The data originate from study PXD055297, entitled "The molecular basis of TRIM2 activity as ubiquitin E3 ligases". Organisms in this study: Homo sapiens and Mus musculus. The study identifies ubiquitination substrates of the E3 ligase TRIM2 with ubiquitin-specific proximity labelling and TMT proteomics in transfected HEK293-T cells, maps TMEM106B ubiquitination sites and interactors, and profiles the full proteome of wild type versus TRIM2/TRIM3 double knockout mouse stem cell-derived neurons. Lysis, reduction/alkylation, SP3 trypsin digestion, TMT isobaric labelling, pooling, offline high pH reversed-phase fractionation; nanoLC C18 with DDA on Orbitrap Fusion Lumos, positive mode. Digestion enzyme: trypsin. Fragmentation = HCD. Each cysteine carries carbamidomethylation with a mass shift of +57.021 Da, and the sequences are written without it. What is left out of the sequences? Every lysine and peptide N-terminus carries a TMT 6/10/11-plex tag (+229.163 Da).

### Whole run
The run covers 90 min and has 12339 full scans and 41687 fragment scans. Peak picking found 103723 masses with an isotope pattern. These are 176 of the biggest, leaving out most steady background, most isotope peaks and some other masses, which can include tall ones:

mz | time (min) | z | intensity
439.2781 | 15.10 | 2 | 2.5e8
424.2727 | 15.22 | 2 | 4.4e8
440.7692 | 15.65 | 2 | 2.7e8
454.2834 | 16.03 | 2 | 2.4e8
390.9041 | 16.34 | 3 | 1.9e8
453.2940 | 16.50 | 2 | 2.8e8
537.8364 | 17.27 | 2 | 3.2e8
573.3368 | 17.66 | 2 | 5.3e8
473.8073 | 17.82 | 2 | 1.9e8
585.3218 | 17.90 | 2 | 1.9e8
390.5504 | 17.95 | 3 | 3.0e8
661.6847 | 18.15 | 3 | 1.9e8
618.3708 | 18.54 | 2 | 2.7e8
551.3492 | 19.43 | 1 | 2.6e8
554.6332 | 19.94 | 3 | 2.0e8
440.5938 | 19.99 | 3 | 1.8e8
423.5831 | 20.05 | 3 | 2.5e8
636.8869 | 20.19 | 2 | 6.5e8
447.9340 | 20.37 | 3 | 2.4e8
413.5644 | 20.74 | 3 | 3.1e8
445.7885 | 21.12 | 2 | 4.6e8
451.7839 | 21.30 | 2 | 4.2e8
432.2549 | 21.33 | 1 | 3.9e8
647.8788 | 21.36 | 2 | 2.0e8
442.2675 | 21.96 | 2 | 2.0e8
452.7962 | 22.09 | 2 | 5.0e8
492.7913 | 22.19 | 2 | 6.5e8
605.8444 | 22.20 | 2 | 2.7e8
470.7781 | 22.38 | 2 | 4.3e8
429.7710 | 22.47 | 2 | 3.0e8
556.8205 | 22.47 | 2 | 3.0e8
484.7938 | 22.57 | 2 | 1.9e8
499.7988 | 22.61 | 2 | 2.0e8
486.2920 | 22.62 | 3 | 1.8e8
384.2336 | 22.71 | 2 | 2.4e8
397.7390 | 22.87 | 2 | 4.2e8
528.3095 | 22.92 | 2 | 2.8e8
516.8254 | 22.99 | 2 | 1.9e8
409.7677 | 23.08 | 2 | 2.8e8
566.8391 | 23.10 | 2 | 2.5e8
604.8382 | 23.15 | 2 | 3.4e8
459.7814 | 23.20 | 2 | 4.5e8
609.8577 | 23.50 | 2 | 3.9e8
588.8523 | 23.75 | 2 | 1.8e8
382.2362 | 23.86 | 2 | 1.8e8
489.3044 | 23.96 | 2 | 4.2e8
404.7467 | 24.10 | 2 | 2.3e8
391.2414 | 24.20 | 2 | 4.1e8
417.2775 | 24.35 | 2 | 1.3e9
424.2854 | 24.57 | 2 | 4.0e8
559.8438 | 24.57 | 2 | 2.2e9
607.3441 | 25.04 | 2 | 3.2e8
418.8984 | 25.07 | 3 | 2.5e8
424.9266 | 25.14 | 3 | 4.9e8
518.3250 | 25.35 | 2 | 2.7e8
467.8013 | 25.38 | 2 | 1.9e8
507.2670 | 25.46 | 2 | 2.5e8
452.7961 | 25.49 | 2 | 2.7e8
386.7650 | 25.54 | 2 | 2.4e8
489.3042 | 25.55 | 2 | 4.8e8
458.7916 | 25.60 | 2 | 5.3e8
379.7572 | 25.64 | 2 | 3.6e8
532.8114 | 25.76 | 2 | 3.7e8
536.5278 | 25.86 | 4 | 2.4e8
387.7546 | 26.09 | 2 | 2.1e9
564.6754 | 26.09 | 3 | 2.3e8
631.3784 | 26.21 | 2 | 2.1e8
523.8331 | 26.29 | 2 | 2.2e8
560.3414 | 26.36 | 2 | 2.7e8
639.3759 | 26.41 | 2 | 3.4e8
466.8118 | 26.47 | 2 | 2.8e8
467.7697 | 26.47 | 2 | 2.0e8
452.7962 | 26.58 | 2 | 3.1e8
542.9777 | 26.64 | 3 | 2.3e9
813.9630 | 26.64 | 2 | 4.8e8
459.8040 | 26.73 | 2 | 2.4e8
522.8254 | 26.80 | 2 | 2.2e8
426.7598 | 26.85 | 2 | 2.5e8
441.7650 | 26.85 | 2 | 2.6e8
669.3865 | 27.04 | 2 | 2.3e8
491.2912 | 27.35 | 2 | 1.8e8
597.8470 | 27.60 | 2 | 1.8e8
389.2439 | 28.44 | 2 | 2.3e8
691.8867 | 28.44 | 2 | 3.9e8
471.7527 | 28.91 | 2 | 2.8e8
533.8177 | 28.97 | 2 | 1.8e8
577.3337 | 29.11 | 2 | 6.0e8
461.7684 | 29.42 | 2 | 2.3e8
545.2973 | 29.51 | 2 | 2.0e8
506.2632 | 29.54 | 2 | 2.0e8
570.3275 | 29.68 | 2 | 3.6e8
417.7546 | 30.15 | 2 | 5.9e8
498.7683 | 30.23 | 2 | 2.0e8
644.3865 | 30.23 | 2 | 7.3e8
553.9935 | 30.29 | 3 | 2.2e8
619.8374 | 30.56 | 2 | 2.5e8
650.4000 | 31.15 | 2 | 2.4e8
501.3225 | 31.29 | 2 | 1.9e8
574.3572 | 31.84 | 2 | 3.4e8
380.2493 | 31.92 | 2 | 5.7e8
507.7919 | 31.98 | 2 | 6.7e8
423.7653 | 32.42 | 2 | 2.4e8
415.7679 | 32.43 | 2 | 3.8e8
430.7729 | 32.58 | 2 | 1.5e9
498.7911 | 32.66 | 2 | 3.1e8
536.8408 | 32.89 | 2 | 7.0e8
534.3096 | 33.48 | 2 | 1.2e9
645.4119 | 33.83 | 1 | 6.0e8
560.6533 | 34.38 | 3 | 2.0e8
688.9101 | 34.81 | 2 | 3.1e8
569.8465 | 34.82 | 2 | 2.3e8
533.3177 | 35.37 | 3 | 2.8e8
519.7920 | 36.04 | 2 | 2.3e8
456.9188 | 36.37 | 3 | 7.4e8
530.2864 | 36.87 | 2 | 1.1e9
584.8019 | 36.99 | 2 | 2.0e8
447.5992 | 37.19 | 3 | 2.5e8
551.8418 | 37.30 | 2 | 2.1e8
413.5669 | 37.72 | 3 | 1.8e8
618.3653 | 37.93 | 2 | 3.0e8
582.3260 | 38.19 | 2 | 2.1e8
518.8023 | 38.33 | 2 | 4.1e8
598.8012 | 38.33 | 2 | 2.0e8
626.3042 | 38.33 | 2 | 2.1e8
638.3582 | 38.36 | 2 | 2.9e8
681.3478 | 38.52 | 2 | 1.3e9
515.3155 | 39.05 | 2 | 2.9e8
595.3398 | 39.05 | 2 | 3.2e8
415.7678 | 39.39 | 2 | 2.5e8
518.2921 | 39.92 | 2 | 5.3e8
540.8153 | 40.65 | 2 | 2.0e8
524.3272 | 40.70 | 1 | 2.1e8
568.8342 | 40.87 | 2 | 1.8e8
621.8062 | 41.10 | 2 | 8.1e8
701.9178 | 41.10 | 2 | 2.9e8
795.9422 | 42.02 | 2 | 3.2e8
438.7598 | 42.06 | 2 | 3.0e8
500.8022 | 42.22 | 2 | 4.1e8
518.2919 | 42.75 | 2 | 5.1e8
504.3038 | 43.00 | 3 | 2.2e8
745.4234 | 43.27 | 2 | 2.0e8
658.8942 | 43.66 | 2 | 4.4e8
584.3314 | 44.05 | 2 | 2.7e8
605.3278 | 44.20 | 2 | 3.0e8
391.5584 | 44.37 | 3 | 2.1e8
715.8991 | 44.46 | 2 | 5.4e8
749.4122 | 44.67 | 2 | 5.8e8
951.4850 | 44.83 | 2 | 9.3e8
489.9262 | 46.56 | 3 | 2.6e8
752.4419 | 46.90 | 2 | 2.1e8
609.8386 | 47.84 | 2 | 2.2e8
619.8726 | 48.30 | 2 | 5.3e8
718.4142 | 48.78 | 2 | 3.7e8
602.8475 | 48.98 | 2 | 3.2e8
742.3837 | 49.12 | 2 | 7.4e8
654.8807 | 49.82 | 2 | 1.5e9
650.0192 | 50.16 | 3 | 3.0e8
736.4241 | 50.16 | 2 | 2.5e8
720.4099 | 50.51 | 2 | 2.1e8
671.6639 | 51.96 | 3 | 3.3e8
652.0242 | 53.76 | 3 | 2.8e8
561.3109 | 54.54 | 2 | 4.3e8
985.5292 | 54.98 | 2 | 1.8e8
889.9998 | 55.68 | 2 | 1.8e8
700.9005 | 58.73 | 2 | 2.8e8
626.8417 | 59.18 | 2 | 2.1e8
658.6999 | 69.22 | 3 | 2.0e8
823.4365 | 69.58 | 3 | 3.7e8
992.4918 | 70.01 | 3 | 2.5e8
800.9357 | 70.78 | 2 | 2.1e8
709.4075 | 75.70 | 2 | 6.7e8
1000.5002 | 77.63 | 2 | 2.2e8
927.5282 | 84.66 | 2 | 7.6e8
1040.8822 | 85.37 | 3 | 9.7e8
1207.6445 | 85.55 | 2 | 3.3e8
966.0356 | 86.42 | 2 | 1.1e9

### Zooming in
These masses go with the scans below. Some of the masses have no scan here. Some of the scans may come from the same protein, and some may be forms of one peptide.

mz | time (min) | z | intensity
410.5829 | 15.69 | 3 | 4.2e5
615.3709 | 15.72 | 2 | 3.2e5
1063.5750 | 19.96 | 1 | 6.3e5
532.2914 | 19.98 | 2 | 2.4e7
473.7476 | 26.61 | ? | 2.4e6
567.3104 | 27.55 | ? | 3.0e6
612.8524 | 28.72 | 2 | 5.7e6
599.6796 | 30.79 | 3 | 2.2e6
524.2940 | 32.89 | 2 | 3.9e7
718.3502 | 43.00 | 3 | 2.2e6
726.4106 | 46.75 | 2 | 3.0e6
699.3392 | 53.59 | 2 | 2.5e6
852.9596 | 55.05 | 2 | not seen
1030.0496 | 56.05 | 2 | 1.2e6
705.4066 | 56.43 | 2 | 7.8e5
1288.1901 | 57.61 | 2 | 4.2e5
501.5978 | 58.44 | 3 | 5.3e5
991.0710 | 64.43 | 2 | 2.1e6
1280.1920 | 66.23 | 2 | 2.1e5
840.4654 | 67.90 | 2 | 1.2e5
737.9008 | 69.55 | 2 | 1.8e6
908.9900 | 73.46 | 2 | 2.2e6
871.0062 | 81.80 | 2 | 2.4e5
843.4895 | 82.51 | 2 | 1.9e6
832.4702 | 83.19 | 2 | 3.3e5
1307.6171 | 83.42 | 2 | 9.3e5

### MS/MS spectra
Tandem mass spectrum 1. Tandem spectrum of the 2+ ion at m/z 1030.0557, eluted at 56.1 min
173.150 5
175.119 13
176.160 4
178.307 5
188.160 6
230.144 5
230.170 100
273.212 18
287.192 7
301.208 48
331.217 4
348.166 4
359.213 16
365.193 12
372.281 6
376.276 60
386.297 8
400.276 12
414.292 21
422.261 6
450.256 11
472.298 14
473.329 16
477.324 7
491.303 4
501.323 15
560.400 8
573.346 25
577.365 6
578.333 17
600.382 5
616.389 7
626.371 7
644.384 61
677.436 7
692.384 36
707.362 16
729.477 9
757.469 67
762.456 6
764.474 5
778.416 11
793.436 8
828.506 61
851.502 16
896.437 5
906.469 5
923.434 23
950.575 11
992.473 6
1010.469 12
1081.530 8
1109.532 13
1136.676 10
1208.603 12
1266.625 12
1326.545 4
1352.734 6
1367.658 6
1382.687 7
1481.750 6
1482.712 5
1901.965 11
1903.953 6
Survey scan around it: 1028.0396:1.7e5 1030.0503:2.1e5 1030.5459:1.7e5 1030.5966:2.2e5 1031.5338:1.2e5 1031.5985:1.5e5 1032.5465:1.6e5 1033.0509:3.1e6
Suggested sequence: GYQETDSVVSSVTTK (0.99)
Interpreted peaks:
230.170,cleaved tag
287.192,b1
376.276,y1
422.261,a2
450.256,b2
477.324,y2
677.436,y4
707.362,b4
764.474,y5
851.502,y6
923.434,b6
950.575,y7
1010.469,b7
1109.532,b8
1136.676,y9
1208.603,b9
1352.734,y11
1481.750,b12

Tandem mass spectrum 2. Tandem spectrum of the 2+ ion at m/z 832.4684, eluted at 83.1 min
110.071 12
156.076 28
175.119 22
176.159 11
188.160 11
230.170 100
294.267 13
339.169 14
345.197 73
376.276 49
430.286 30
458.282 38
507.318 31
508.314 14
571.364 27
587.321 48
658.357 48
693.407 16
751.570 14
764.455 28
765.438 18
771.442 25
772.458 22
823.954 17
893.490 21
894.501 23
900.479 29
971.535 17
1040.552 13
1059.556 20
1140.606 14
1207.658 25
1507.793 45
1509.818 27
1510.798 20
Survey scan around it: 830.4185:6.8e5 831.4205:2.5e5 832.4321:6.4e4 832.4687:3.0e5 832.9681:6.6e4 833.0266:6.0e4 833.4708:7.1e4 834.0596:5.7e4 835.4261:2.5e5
Suggested sequence: DIEAIEASVMK (0.99)
Interpreted peaks:
230.170,cleaved tag
345.197,b1
376.276,y1
430.286,a2
458.282,b2
507.318,y2
587.321,b3
658.357,b4
693.407,y4
764.455,y5
771.442,b5
823.954,precursor-NH3(2+)
893.490,y6
900.479,b6
971.535,b7
1040.552,b8-H2O

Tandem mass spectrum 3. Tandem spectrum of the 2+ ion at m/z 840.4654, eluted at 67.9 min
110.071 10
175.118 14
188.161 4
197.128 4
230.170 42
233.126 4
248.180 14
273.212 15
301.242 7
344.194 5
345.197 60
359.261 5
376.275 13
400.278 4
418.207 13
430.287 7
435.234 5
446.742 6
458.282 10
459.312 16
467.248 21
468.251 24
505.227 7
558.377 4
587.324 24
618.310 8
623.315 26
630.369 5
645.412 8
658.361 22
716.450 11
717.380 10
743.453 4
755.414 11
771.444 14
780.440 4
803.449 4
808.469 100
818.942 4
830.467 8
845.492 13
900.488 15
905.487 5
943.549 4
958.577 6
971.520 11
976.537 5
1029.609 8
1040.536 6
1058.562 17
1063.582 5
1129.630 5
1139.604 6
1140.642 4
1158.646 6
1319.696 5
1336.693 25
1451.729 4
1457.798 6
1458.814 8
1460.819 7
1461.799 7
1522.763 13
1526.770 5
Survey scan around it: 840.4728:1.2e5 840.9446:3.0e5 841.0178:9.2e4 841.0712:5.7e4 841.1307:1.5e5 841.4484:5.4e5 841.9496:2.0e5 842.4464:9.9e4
Relative to scan 2, this peptide measures about 15.99 Da heavier. Recurring here: that scan's b1, b2, b3, b4, b5, b6, b7 and y1.
Suggested sequence: DIEAIEASVM(ox)K (0.99)
Interpreted peaks:
230.170,cleaved tag
345.197,b1
376.275,y1
430.287,a2
458.282,b2
459.312,y2-CH4SO
558.377,y3-CH4SO
587.324,b3
630.369,a4
645.412,y4-CH4SO
658.361,b4
716.450,y5-CH4SO
743.453,a5
771.444,b5
808.469,precursor-CH4SO(2+)
845.492,y6-CH4SO
900.488,b6
958.577,y7-CH4SO
971.520,b7
1029.609,y8-CH4SO
1058.562,b8
1139.604,b9-H2O

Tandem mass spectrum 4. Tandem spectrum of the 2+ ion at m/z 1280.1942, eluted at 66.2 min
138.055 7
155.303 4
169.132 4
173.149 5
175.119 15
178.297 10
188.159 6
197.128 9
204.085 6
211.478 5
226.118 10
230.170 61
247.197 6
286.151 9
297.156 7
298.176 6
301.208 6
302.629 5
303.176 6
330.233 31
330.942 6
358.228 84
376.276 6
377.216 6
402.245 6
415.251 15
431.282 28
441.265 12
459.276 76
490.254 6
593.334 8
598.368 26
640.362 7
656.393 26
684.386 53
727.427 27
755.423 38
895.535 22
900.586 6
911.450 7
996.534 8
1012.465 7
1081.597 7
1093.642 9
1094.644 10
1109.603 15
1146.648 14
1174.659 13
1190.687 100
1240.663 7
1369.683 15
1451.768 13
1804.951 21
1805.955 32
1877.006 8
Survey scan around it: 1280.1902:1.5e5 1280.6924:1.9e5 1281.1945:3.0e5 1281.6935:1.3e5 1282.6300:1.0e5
Suggested sequence: QTPQAPSGLMEPPTPVTPVVQR (0.99)
Interpreted peaks:
169.132,int. PV-CO
175.119,y1
197.128,int. PV
226.118,int. PQ
230.170,cleaved tag
286.151,y2-NH3
297.156,int. PQA
298.176,int. TPV
303.176,y2
330.233,a1
358.228,b1
402.245,y3
431.282,a2
441.265,b2-H2O
459.276,b2
598.368,y5
656.393,a4
684.386,b4
727.427,a5
755.423,b5
895.535,y8
996.534,b8
1093.642,y10
1094.644,y10 M+1
1109.603,b9
1190.687,y11
1240.663,b10
1369.683,b11
1804.951,y17
1805.955,y17 M+1

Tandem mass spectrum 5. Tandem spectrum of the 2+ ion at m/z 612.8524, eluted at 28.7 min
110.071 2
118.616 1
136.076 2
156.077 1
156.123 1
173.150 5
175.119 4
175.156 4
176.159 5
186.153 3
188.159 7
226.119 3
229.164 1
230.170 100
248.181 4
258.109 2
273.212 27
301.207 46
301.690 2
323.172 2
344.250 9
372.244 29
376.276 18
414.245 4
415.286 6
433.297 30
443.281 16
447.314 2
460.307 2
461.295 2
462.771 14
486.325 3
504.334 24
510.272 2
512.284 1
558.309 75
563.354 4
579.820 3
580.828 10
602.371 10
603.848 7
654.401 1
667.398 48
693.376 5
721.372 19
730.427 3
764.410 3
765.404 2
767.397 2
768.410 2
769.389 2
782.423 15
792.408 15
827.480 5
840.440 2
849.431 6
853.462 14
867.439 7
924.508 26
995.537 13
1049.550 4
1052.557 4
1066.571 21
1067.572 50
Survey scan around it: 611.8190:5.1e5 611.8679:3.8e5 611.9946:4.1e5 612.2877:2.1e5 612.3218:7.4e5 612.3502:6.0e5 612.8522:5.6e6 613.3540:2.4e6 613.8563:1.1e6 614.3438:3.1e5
Suggested sequence: AAADYAGK (0.99)
Interpreted peaks:
136.076,imm Y
230.170,cleaved tag
258.109,int. AAD
273.212,a1
301.207,b1
344.250,a2
372.244,b2
376.276,y1
415.286,a3
433.297,y2
443.281,b3
486.325,y3-H2O
504.334,y3
558.309,b4
603.848,precursor-H2O(2+)
667.398,y4
693.376,a5
721.372,b5
764.410,y5-H2O
765.404,y5-NH3
782.423,y5
792.408,b6
849.431,b7
853.462,y6

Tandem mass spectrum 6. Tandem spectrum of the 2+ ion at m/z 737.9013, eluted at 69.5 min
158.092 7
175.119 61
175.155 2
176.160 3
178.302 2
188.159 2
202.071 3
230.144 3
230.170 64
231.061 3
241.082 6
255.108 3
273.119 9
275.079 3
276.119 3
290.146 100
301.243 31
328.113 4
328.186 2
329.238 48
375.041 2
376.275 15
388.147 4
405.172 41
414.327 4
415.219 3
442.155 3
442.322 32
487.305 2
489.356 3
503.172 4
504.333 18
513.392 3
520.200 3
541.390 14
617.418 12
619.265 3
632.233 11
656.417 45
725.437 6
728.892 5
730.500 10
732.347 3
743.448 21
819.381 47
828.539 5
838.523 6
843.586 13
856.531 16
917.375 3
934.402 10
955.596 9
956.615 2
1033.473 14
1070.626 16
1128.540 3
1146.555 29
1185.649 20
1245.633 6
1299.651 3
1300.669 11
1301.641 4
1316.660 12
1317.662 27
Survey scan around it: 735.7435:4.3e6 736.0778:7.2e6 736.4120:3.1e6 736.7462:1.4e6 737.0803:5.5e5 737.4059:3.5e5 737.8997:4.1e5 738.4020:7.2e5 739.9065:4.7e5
Suggested sequence: VLVDSLVDDDR (0.99)
Interpreted peaks:
158.092,y1-NH3
175.119,y1
230.170,cleaved tag
231.061,int. DD
273.119,y2-NH3
290.146,y2
301.243,a1
328.186,int. LVD
329.238,b1
388.147,y3-NH3
405.172,y3
414.327,a2
415.219,int. LVDS
442.322,b2
503.172,y4-NH3
513.392,a3
520.200,y4
541.390,b3
619.265,y5
656.417,b4
725.437,b5-H2O
728.892,precursor-H2O(2+)
732.347,y6
743.448,b5
819.381,y7
828.539,a6
838.523,b6-H2O
856.531,b6
917.375,y8-NH3
934.402,y8
955.596,b7
1033.473,y9
1070.626,b8
1128.540,y10-H2O
1146.555,y10
1185.649,b9
1300.669,b10

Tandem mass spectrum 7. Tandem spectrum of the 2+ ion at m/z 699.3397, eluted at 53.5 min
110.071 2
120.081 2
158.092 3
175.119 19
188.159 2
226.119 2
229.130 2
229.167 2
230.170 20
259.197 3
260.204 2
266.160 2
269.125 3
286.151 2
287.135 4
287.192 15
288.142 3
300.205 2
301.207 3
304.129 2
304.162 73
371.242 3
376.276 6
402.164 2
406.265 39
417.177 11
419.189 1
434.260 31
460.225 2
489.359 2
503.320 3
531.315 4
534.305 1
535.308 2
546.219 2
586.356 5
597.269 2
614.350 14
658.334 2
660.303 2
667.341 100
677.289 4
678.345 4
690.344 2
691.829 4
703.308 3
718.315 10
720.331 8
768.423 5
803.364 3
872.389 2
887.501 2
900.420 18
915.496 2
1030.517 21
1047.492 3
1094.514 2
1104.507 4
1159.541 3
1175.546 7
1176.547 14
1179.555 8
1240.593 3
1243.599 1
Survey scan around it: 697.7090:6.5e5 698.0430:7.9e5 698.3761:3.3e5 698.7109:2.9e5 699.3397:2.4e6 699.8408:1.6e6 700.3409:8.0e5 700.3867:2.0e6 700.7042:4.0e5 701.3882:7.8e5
Suggested sequence: GFPM(ox)PGFDER (0.99)
Interpreted peaks:
120.081,imm F
158.092,y1-NH3
175.119,y1
230.170,cleaved tag
259.197,a1
286.151,y2-H2O
287.135,y2-NH3
287.192,b1
304.162,y2
402.164,y3-NH3
406.265,a2
417.177,int. PGFD
419.189,y3
434.260,b2
503.320,a3
531.315,b3
546.219,int. PGFDE
614.350,b4-CH4SO
667.341,precursor-CH4SO(2+)
678.345,b4
703.308,y6-NH3
720.331,y6
768.423,b6-CH4SO
803.364,y7-CH4SO
900.420,y8-CH4SO
915.496,b7-CH4SO
1030.517,b8-CH4SO
1047.492,y9-CH4SO
1094.514,b8

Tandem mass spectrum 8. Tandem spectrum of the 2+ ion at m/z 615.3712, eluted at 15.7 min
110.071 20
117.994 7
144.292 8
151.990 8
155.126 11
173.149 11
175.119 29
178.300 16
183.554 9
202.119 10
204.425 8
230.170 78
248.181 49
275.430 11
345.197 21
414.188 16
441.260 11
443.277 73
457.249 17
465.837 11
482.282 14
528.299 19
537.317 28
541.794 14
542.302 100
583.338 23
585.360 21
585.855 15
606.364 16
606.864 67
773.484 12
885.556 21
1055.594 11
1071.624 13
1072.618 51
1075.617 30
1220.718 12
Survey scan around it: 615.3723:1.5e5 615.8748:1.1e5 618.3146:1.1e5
Suggested sequence: DKAPGQR (0.85)
Interpreted peaks:
175.119,y1
230.170,cleaved tag
345.197,b1
443.277,y6(2+)
457.249,y4
528.299,y5
606.364,precursor-H2O(2+)
606.864,precursor-NH3(2+)
773.484,b3
885.556,y6

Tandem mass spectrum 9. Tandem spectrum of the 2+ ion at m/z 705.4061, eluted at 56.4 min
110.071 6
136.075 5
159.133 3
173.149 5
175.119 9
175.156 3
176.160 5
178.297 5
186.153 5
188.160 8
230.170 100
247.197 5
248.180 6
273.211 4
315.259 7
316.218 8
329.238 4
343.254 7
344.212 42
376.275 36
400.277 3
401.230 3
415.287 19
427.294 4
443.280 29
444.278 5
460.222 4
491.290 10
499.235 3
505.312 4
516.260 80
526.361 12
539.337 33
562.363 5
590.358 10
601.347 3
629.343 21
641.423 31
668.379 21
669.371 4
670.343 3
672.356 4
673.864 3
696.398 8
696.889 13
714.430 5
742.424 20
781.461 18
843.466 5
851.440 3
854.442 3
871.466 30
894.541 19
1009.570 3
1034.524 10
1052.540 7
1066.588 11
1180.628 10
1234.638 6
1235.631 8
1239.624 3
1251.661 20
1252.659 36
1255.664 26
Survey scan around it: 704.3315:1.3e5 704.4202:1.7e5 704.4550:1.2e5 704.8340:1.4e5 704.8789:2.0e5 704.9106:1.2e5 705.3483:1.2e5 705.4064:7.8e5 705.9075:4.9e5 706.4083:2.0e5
Suggested sequence: NGDILEYK (0.99)
Interpreted peaks:
136.075,imm Y
230.170,cleaved tag
316.218,a1
344.212,b1
376.275,y1
401.230,b2
499.235,b3-NH3
516.260,b3
539.337,y2
601.347,a4
629.343,b4
668.379,y3
696.398,precursor-H2O(2+)
696.889,precursor-NH3(2+)
714.430,a5
742.424,b5
781.461,y4
854.442,b6-NH3
871.466,b6
894.541,y5
1009.570,y6
1034.524,b7
1066.588,y7

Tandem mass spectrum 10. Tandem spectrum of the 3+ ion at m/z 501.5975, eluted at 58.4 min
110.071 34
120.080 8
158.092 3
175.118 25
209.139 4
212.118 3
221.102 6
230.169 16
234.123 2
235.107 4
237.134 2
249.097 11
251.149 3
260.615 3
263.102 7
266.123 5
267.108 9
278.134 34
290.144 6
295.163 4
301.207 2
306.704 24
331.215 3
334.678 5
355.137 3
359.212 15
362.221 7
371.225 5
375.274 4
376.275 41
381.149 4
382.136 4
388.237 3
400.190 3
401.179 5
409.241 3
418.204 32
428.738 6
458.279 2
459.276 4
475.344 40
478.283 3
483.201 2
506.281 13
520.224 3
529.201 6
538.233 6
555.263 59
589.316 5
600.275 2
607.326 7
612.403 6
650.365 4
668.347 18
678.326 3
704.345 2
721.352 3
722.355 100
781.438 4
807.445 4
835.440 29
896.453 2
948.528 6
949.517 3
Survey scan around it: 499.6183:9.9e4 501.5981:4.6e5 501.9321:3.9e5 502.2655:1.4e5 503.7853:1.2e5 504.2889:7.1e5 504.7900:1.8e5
Suggested sequence: EFTDLLHQDR (0.99)
Interpreted peaks:
110.071,imm H
120.080,imm F
158.092,y1-NH3
175.118,y1
230.169,cleaved tag
251.149,int. LH
266.123,int. HQ
278.134,y4(2+)
290.144,y2
331.215,a1
334.678,y5(2+)
359.212,b1
381.149,int. HQD
400.190,y3-H2O
401.179,y3-NH3
418.204,y3
478.283,a2
506.281,b2
538.233,y4-NH3
555.263,y4
589.316,b3-H2O
607.326,b3
668.347,y5
704.345,b4-H2O
722.355,b4
781.438,y6
807.445,a5
835.440,b5
896.453,y7
948.528,b6

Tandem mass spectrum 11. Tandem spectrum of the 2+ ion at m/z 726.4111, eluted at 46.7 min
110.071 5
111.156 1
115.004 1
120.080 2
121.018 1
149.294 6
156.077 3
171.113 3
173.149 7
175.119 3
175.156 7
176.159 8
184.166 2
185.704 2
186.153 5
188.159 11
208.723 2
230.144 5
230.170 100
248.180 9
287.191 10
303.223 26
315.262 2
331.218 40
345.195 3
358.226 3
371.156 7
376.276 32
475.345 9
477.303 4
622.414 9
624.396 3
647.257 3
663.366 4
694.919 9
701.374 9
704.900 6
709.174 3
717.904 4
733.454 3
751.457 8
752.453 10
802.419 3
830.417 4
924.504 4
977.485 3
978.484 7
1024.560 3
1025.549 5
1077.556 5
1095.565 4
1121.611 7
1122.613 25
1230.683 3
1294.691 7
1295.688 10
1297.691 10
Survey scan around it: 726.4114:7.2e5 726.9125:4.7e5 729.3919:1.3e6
Suggested sequence: TPTGDEFVK (0.99)
Interpreted peaks:
120.080,imm F
230.170,cleaved tag
303.223,a1
331.218,b1
371.156,int. PTGD
376.276,y1
475.345,y2
622.414,y3
701.374,b5
717.904,precursor-NH3(2+)
733.454,y4-H2O
751.457,y4
802.419,a6
830.417,b6
977.485,b7
1024.560,y7
1121.611,y8

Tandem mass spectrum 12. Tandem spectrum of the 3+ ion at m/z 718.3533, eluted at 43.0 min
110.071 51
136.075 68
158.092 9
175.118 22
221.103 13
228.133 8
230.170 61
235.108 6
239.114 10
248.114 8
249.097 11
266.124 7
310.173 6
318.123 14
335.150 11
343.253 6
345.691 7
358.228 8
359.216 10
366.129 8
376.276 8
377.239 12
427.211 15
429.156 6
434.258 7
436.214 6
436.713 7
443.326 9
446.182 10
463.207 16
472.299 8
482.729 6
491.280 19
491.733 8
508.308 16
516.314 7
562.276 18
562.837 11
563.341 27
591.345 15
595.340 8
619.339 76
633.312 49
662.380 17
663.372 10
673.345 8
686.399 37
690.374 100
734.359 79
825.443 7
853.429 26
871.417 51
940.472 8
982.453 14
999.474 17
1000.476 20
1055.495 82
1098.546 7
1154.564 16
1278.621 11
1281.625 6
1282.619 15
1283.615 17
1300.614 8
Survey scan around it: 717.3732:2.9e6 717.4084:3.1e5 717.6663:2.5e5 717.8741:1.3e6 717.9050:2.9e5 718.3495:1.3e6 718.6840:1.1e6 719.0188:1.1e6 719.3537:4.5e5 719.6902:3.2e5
Suggested sequence: FGGQAYSDVQHTAVQCR (0.99)
Interpreted peaks:
110.071,imm H
136.075,imm Y
158.092,y1-NH3
175.118,y1
221.103,int. HT-H2O
228.133,int. VQ
230.170,cleaved tag
235.108,int. AY
239.114,int. HT
266.124,int. QH
318.123,y2-NH3
335.150,y2
366.129,int. YSD
377.239,b1
427.211,y7-H2O(2+)
434.258,b2
436.214,y7(2+)
436.713,y7(2+) M+1
446.182,y3-NH3
463.207,y3
491.280,b3
491.733,y8-NH3(2+)
562.276,y4
591.345,a4
619.339,b4
633.312,y5
662.380,a5
673.345,b5-NH3
690.374,b5
734.359,y6
825.443,a6
853.429,b6
871.417,y7
940.472,b7
982.453,y8-NH3
999.474,y8
1000.476,y8 M+1
1055.495,b8
1098.546,y9
1154.564,b9
1282.619,b10
1283.615,b10 M+1
1300.614,y11

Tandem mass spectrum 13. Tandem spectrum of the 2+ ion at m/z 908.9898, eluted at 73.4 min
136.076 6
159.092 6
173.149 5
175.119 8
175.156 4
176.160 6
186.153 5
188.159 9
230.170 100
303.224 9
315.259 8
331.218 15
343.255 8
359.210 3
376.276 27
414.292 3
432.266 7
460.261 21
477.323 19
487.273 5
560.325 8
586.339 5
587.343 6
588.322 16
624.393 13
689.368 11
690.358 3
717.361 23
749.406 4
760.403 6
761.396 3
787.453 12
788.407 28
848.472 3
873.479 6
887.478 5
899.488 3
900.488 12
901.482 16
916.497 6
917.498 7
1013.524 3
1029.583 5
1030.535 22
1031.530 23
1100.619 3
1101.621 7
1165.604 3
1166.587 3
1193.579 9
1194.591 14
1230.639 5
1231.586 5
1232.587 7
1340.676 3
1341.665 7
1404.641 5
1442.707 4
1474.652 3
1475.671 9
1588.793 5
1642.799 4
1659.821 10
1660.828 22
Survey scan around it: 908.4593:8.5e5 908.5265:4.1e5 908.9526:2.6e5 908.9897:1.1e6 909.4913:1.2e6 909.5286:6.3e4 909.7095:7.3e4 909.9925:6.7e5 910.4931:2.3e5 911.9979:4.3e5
Suggested sequence: TEQEALEYFTK (0.99)
Interpreted peaks:
136.076,imm Y
230.170,cleaved tag
303.224,a1
331.218,b1
376.276,y1
432.266,a2
460.261,b2
477.323,y2
560.325,a3
588.322,b3
624.393,y3
689.368,a4
717.361,b4
760.403,a5
787.453,y4
788.407,b5
900.488,precursor-NH3(2+)
901.482,b6
916.497,y5
1029.583,y6
1030.535,b7
1031.530,b7 M+1
1100.619,y7
1193.579,b8

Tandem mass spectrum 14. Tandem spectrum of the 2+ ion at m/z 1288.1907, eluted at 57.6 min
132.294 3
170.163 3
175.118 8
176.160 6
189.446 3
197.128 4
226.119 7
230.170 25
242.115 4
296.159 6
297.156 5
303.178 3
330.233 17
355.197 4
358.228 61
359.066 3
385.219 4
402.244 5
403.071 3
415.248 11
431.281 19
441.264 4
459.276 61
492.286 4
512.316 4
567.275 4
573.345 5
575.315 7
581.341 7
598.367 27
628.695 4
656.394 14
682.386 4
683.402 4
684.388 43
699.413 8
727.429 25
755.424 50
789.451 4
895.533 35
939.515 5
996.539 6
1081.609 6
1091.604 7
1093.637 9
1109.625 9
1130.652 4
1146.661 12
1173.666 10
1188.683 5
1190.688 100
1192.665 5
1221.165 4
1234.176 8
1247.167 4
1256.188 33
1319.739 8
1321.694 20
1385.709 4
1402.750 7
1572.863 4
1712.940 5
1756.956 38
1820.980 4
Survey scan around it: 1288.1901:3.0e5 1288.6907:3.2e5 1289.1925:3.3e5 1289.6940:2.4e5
Compared with scan 4, the neutral mass is about 15.99 Da heavier. The peaks in common include that scan's b9, y1, y2, y3, y5, y8, y10 and y11. Shifted by that mass: that scan's y17 to 1820.980.
Suggested sequence: QTPQAPSGLM(ox)EPPTPVTPVVQR (0.99)
Interpreted peaks:
175.118,y1
197.128,int. PV
226.119,int. PQ
230.170,cleaved tag
242.115,int. PSG
296.159,int. PPT
297.156,int. PQA
303.178,y2
330.233,a1
355.197,int. PSGL
358.228,b1
385.219,y3-NH3
402.244,y3
431.281,a2
441.264,b2-H2O
459.276,b2
581.341,y5-NH3
598.367,y5
656.394,a4
682.386,y6-NH3
684.388,b4
699.413,y6
727.429,a5
755.424,b5
895.533,y8
939.515,b7
996.539,b8
1091.604,b9-H2O
1093.637,y10
1109.625,b9
1173.666,y11-NH3
1190.688,y11
1256.188,precursor-CH4SO(2+)
1319.739,y12
1321.694,b11-CH4SO
1385.709,b11
1756.956,y17-CH4SO
1820.980,y17

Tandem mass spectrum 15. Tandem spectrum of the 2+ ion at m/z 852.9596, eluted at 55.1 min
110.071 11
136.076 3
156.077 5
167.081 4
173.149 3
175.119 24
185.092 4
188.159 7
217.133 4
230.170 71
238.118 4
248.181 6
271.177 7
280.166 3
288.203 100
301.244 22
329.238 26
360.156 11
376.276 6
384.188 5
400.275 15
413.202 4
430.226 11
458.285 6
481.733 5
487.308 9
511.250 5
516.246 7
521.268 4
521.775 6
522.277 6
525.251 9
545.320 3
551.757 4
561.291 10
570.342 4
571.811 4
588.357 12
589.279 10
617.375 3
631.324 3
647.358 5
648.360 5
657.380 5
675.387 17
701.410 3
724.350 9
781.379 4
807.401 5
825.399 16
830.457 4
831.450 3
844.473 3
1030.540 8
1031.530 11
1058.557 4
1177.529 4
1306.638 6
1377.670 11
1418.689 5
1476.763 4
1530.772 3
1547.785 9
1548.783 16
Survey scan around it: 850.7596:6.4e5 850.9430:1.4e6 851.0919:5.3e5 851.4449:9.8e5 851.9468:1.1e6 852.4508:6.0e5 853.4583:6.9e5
Suggested sequence: VASTSPGTQPFDIR (0.99)
Interpreted peaks:
167.081,int. SP-H2O
175.119,y1
185.092,int. SP
230.170,cleaved tag
271.177,y2-NH3
288.203,y2
301.244,a1
329.238,b1
360.156,int. PFD
384.188,int. PGTQ
400.275,b2
487.308,b3
570.342,b4-H2O
588.357,b4
647.358,y5
657.380,b5-H2O
675.387,b5
1030.540,y9
1058.557,b9

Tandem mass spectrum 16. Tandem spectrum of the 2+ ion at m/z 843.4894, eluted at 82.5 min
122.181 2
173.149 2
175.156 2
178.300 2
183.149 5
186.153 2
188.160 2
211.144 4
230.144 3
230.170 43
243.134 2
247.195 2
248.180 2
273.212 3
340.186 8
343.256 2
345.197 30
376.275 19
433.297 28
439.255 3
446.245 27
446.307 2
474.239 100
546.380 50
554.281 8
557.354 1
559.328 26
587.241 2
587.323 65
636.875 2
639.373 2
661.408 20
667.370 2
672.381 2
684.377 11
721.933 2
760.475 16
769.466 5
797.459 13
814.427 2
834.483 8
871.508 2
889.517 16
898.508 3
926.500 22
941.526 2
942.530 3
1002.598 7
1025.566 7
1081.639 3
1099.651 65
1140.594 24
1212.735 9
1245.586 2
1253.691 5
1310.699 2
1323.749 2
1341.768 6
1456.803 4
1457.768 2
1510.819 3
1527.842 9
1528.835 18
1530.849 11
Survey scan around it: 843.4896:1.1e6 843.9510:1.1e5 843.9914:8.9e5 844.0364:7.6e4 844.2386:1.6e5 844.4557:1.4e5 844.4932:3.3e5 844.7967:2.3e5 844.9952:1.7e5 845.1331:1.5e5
Suggested sequence: DELPIEVDLGK (0.99)
Interpreted peaks:
183.149,int. LP-CO
211.144,int. LP
230.170,cleaved tag
243.134,int. EL
340.186,int. ELP
345.197,b1
376.275,y1
433.297,y2
439.255,int. PIEV
446.245,a2
474.239,b2
546.380,y3
554.281,int. PIEVD
559.328,a3
587.323,b3
661.408,y4
684.377,b4
760.475,y5
769.466,a5
797.459,b5
834.483,precursor-H2O(2+)
871.508,y6-H2O
889.517,y6
898.508,a6
926.500,b6
1002.598,y7
1025.566,b7
1081.639,y8-H2O
1099.651,y8
1140.594,b8
1212.735,y9
1253.691,b9
1310.699,b10
1341.768,y10

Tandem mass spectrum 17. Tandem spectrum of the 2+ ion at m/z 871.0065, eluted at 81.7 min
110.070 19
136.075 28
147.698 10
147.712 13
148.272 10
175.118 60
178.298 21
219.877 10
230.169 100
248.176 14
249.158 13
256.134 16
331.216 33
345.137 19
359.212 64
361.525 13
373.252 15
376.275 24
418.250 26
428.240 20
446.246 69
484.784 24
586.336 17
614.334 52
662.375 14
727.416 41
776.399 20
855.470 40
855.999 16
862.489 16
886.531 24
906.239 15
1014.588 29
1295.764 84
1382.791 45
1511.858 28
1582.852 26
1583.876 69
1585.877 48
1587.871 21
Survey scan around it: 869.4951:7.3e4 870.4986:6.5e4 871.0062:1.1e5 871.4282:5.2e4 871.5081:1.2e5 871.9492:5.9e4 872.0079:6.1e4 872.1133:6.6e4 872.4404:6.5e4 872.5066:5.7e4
Suggested sequence: ESPAIQLASLEVVR (0.99)
Interpreted peaks:
175.118,y1
230.169,cleaved tag
331.216,a1
359.212,b1
373.252,y3
418.250,a2
446.246,b2
586.336,a4
614.334,b4
727.416,b5
855.470,b6
862.489,precursor-NH3(2+)
886.531,y8
1014.588,y9
1295.764,y12
1382.791,y13

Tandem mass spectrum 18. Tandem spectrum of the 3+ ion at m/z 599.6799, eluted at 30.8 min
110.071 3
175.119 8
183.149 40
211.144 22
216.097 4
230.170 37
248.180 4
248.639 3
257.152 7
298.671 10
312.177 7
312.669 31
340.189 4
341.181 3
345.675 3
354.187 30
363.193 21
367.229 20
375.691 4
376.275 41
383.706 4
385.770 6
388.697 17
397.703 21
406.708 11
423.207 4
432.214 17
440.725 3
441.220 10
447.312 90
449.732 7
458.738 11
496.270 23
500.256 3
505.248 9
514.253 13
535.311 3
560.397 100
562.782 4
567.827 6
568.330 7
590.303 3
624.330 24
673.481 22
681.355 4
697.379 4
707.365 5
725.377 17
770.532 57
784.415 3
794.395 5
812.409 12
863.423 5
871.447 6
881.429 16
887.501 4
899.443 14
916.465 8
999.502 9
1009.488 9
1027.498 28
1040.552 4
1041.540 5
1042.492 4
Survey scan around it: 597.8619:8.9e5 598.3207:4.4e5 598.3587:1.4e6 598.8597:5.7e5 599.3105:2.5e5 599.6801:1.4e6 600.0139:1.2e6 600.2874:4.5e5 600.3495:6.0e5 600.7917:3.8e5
Suggested sequence: HEQTSSQPIIAK (0.99)
Interpreted peaks:
110.071,imm H
183.149,int. PI-CO
211.144,int. PI
216.097,int. SQ
230.170,cleaved tag
248.639,b2(2+)
312.669,b3(2+)
354.187,b4-H2O(2+)
363.193,b4(2+)
367.229,b1
376.275,y1
385.770,y5(2+)
397.703,b5-H2O(2+)
406.708,b5(2+)
441.220,b6-H2O(2+)
447.312,y2
496.270,b2
505.248,b7-H2O(2+)
514.253,b7(2+)
560.397,y3
562.782,b8(2+)
624.330,b3
673.481,y4
697.379,a4
707.365,b4-H2O
725.377,b4
770.532,y5
784.415,a5
794.395,b5-H2O
812.409,b5
871.447,a6
881.429,b6-H2O
899.443,b6
999.502,a7
1009.488,b7-H2O
1027.498,b7

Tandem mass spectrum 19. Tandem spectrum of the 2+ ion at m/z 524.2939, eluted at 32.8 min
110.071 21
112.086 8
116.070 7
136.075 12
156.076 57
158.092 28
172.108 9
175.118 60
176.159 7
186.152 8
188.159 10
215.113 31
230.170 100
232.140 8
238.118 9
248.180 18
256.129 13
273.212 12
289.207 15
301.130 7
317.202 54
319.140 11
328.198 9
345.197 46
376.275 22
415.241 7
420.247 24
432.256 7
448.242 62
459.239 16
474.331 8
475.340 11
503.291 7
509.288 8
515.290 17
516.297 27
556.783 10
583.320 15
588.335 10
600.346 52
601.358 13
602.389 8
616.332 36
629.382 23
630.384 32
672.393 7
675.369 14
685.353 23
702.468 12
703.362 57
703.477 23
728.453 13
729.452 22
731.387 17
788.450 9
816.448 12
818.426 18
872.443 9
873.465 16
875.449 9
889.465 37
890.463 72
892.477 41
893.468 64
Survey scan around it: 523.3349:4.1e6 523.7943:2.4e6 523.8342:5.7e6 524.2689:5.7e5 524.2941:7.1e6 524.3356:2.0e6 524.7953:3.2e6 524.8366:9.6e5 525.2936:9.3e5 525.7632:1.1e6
Suggested sequence: MSPASLGR (0.50); else SMAPSLGR (0.15); else MSAPSLGR (0.10)
The order of two neighbouring residues is in doubt.
Interpreted peaks for the first candidate:
112.086,imm R-NH3
158.092,y1-NH3
175.118,y1
215.113,y2-NH3
230.170,cleaved tag
232.140,y2
238.118,int. SPA-H2O
256.129,int. SPA
328.198,y3-NH3
420.247,a2
432.256,y4
448.242,b2
503.291,y5
515.290,precursor-H2O(2+)
583.320,y6-NH3
588.335,a4
600.346,y6
616.332,b4
675.369,a5
685.353,b5-H2O
703.362,b5
788.450,a6
816.448,b6
873.465,b7

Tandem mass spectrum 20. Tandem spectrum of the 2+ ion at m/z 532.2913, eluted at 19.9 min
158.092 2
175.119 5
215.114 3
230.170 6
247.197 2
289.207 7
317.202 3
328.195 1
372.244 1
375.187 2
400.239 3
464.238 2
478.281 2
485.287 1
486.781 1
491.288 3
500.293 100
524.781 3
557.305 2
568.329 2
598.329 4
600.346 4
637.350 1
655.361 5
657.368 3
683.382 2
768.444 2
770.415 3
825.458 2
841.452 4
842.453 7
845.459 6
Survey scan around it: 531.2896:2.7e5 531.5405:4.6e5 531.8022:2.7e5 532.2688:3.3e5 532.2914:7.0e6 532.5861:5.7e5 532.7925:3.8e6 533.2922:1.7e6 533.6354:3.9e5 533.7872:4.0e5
Suggested sequence: M(ox)SAPSLGR (0.90)
Interpreted peaks:
158.092,y1-NH3
175.119,y1
215.114,y2-NH3
230.170,cleaved tag
328.195,y3-NH3
400.239,b2-CH4SO
464.238,b2
500.293,precursor-CH4SO(2+)
568.329,b4-CH4SO
600.346,y6
655.361,b5-CH4SO
768.444,b6-CH4SO

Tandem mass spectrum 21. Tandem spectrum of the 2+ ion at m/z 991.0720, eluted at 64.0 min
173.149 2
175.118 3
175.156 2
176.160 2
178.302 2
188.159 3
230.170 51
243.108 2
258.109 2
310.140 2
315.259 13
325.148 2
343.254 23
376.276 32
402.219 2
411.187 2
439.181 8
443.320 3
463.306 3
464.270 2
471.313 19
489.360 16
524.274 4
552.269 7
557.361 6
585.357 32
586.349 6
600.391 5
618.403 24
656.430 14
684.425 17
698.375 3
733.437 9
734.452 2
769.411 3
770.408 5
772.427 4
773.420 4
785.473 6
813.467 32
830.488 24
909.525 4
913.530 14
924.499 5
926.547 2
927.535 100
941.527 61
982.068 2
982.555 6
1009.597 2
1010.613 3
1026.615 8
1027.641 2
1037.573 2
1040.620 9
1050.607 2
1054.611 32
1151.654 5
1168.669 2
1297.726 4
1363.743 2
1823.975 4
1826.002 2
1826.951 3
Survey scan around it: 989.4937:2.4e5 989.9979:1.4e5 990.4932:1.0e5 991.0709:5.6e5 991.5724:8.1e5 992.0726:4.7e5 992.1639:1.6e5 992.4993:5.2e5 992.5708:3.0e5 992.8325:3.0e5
Suggested sequence: LQNVEQLPPDEIK (0.99)
Interpreted peaks:
230.170,cleaved tag
243.108,int. QN
258.109,int. EQ
310.140,int. PPD
315.259,a1
343.254,b1
376.276,y1
439.181,int. PPDE
443.320,a2
464.270,y6(2+)
471.313,b2
489.360,y2
552.269,int. PPDEI
557.361,a3
585.357,b3
600.391,y3-H2O
618.403,y3
656.430,a4
684.425,b4
733.437,y4
785.473,a5
813.467,b5
830.488,y5
909.525,y6-H2O
913.530,a6
924.499,b6-NH3
927.535,y6
941.527,b6
982.068,precursor-H2O(2+)
982.555,precursor-NH3(2+)
1026.615,a7
1040.620,y7
1054.611,b7
1151.654,b8
1168.669,y8
1297.726,y9
1363.743,b10

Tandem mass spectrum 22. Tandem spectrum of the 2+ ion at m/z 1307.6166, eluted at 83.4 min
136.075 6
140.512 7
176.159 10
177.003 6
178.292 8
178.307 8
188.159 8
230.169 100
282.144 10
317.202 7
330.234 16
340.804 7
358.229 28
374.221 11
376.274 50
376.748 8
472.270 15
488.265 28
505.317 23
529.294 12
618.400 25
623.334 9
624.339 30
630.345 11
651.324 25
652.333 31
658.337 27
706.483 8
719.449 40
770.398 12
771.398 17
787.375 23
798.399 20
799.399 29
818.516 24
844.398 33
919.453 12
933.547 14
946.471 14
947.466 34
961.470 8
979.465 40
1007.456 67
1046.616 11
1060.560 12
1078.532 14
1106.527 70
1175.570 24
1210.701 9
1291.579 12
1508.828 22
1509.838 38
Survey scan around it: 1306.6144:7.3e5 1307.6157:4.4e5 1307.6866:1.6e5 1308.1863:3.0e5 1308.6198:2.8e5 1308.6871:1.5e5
Suggested sequence: no peptide assigned
Seems to contain ions of: QNGEEGYVPTTYIDVTLEK (2+), giving y1 376.274, b2 472.270, y2 505.317, b3 529.294, y3 618.400, b4 658.337, y4 719.449, b5 787.375, y5 818.516, b6 844.398, y6 933.547, b8 1106.527

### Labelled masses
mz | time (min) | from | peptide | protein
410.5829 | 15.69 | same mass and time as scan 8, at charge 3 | DKAPGQR | Tln2
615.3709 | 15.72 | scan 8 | DKAPGQR | Tln2
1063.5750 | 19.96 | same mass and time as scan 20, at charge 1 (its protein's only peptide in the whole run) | M(ox)SAPSLGR | Ambra1 (rests on one peptide)
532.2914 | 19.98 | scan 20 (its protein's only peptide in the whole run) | M(ox)SAPSLGR | Ambra1 (rests on one peptide)
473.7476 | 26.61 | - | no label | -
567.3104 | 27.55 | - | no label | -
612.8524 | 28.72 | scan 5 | AAADYAGK | Pold1
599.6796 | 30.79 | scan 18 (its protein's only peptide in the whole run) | HEQTSSQPIIAK | Map3k4 (rests on one peptide)
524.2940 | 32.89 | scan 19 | MSPASLGR (only a guess) | -
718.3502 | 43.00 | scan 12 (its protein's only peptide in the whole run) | FGGQAYSDVQHTAVQCR | Tm2d2 (rests on one peptide)
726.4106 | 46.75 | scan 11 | TPTGDEFVK | Pold1
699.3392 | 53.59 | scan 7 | GFPM(ox)PGFDER | Shmt2
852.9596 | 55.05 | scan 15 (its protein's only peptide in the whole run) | VASTSPGTQPFDIR | Tmem129 (rests on one peptide)
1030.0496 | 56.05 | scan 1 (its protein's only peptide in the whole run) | GYQETDSVVSSVTTK | P2rx4 (rests on one peptide)
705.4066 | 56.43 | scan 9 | NGDILEYK | Tln2
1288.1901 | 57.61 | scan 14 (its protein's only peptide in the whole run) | QTPQAPSGLM(ox)EPPTPVTPVVQR | Syn3 (rests on one peptide)
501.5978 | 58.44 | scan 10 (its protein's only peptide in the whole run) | EFTDLLHQDR | Tfap2c (rests on one peptide)
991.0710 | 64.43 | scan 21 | LQNVEQLPPDEIK | Nup205
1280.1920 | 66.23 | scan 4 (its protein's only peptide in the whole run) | QTPQAPSGLMEPPTPVTPVVQR | Syn3 (rests on one peptide)
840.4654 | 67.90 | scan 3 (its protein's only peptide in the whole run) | DIEAIEASVM(ox)K | Pdhb (rests on one peptide)
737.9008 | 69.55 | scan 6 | VLVDSLVDDDR | Nup205
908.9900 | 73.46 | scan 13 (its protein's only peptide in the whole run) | TEQEALEYFTK | Pik3ca (rests on one peptide)
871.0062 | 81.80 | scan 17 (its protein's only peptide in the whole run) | ESPAIQLASLEVVR | Heatr5a (rests on one peptide)
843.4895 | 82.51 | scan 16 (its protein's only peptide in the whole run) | DELPIEVDLGK | Rmnd5a (rests on one peptide)
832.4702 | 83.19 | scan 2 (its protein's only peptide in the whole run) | DIEAIEASVMK | Pdhb (rests on one peptide)
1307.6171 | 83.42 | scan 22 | no label | -

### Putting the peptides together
- Scans 5 and 11: 2 peptides of DNA polymerase delta catalytic subunit (Pold1, P52431). These scans cover residues 638-646 and 888-895 of its 1105 residues.
- Scans 6 and 21: 2 peptides of MKIAA0225 protein (Nup205, Q6ZQG1). These scans cover residues 1583-1593 and 1900-1912 of its 2067 residues.
- Scans 8 and 9: 2 peptides of Talin-2 (Tln2, Q71LX4). These scans cover residues 77-84 and 1656-1662 of its 2375 residues.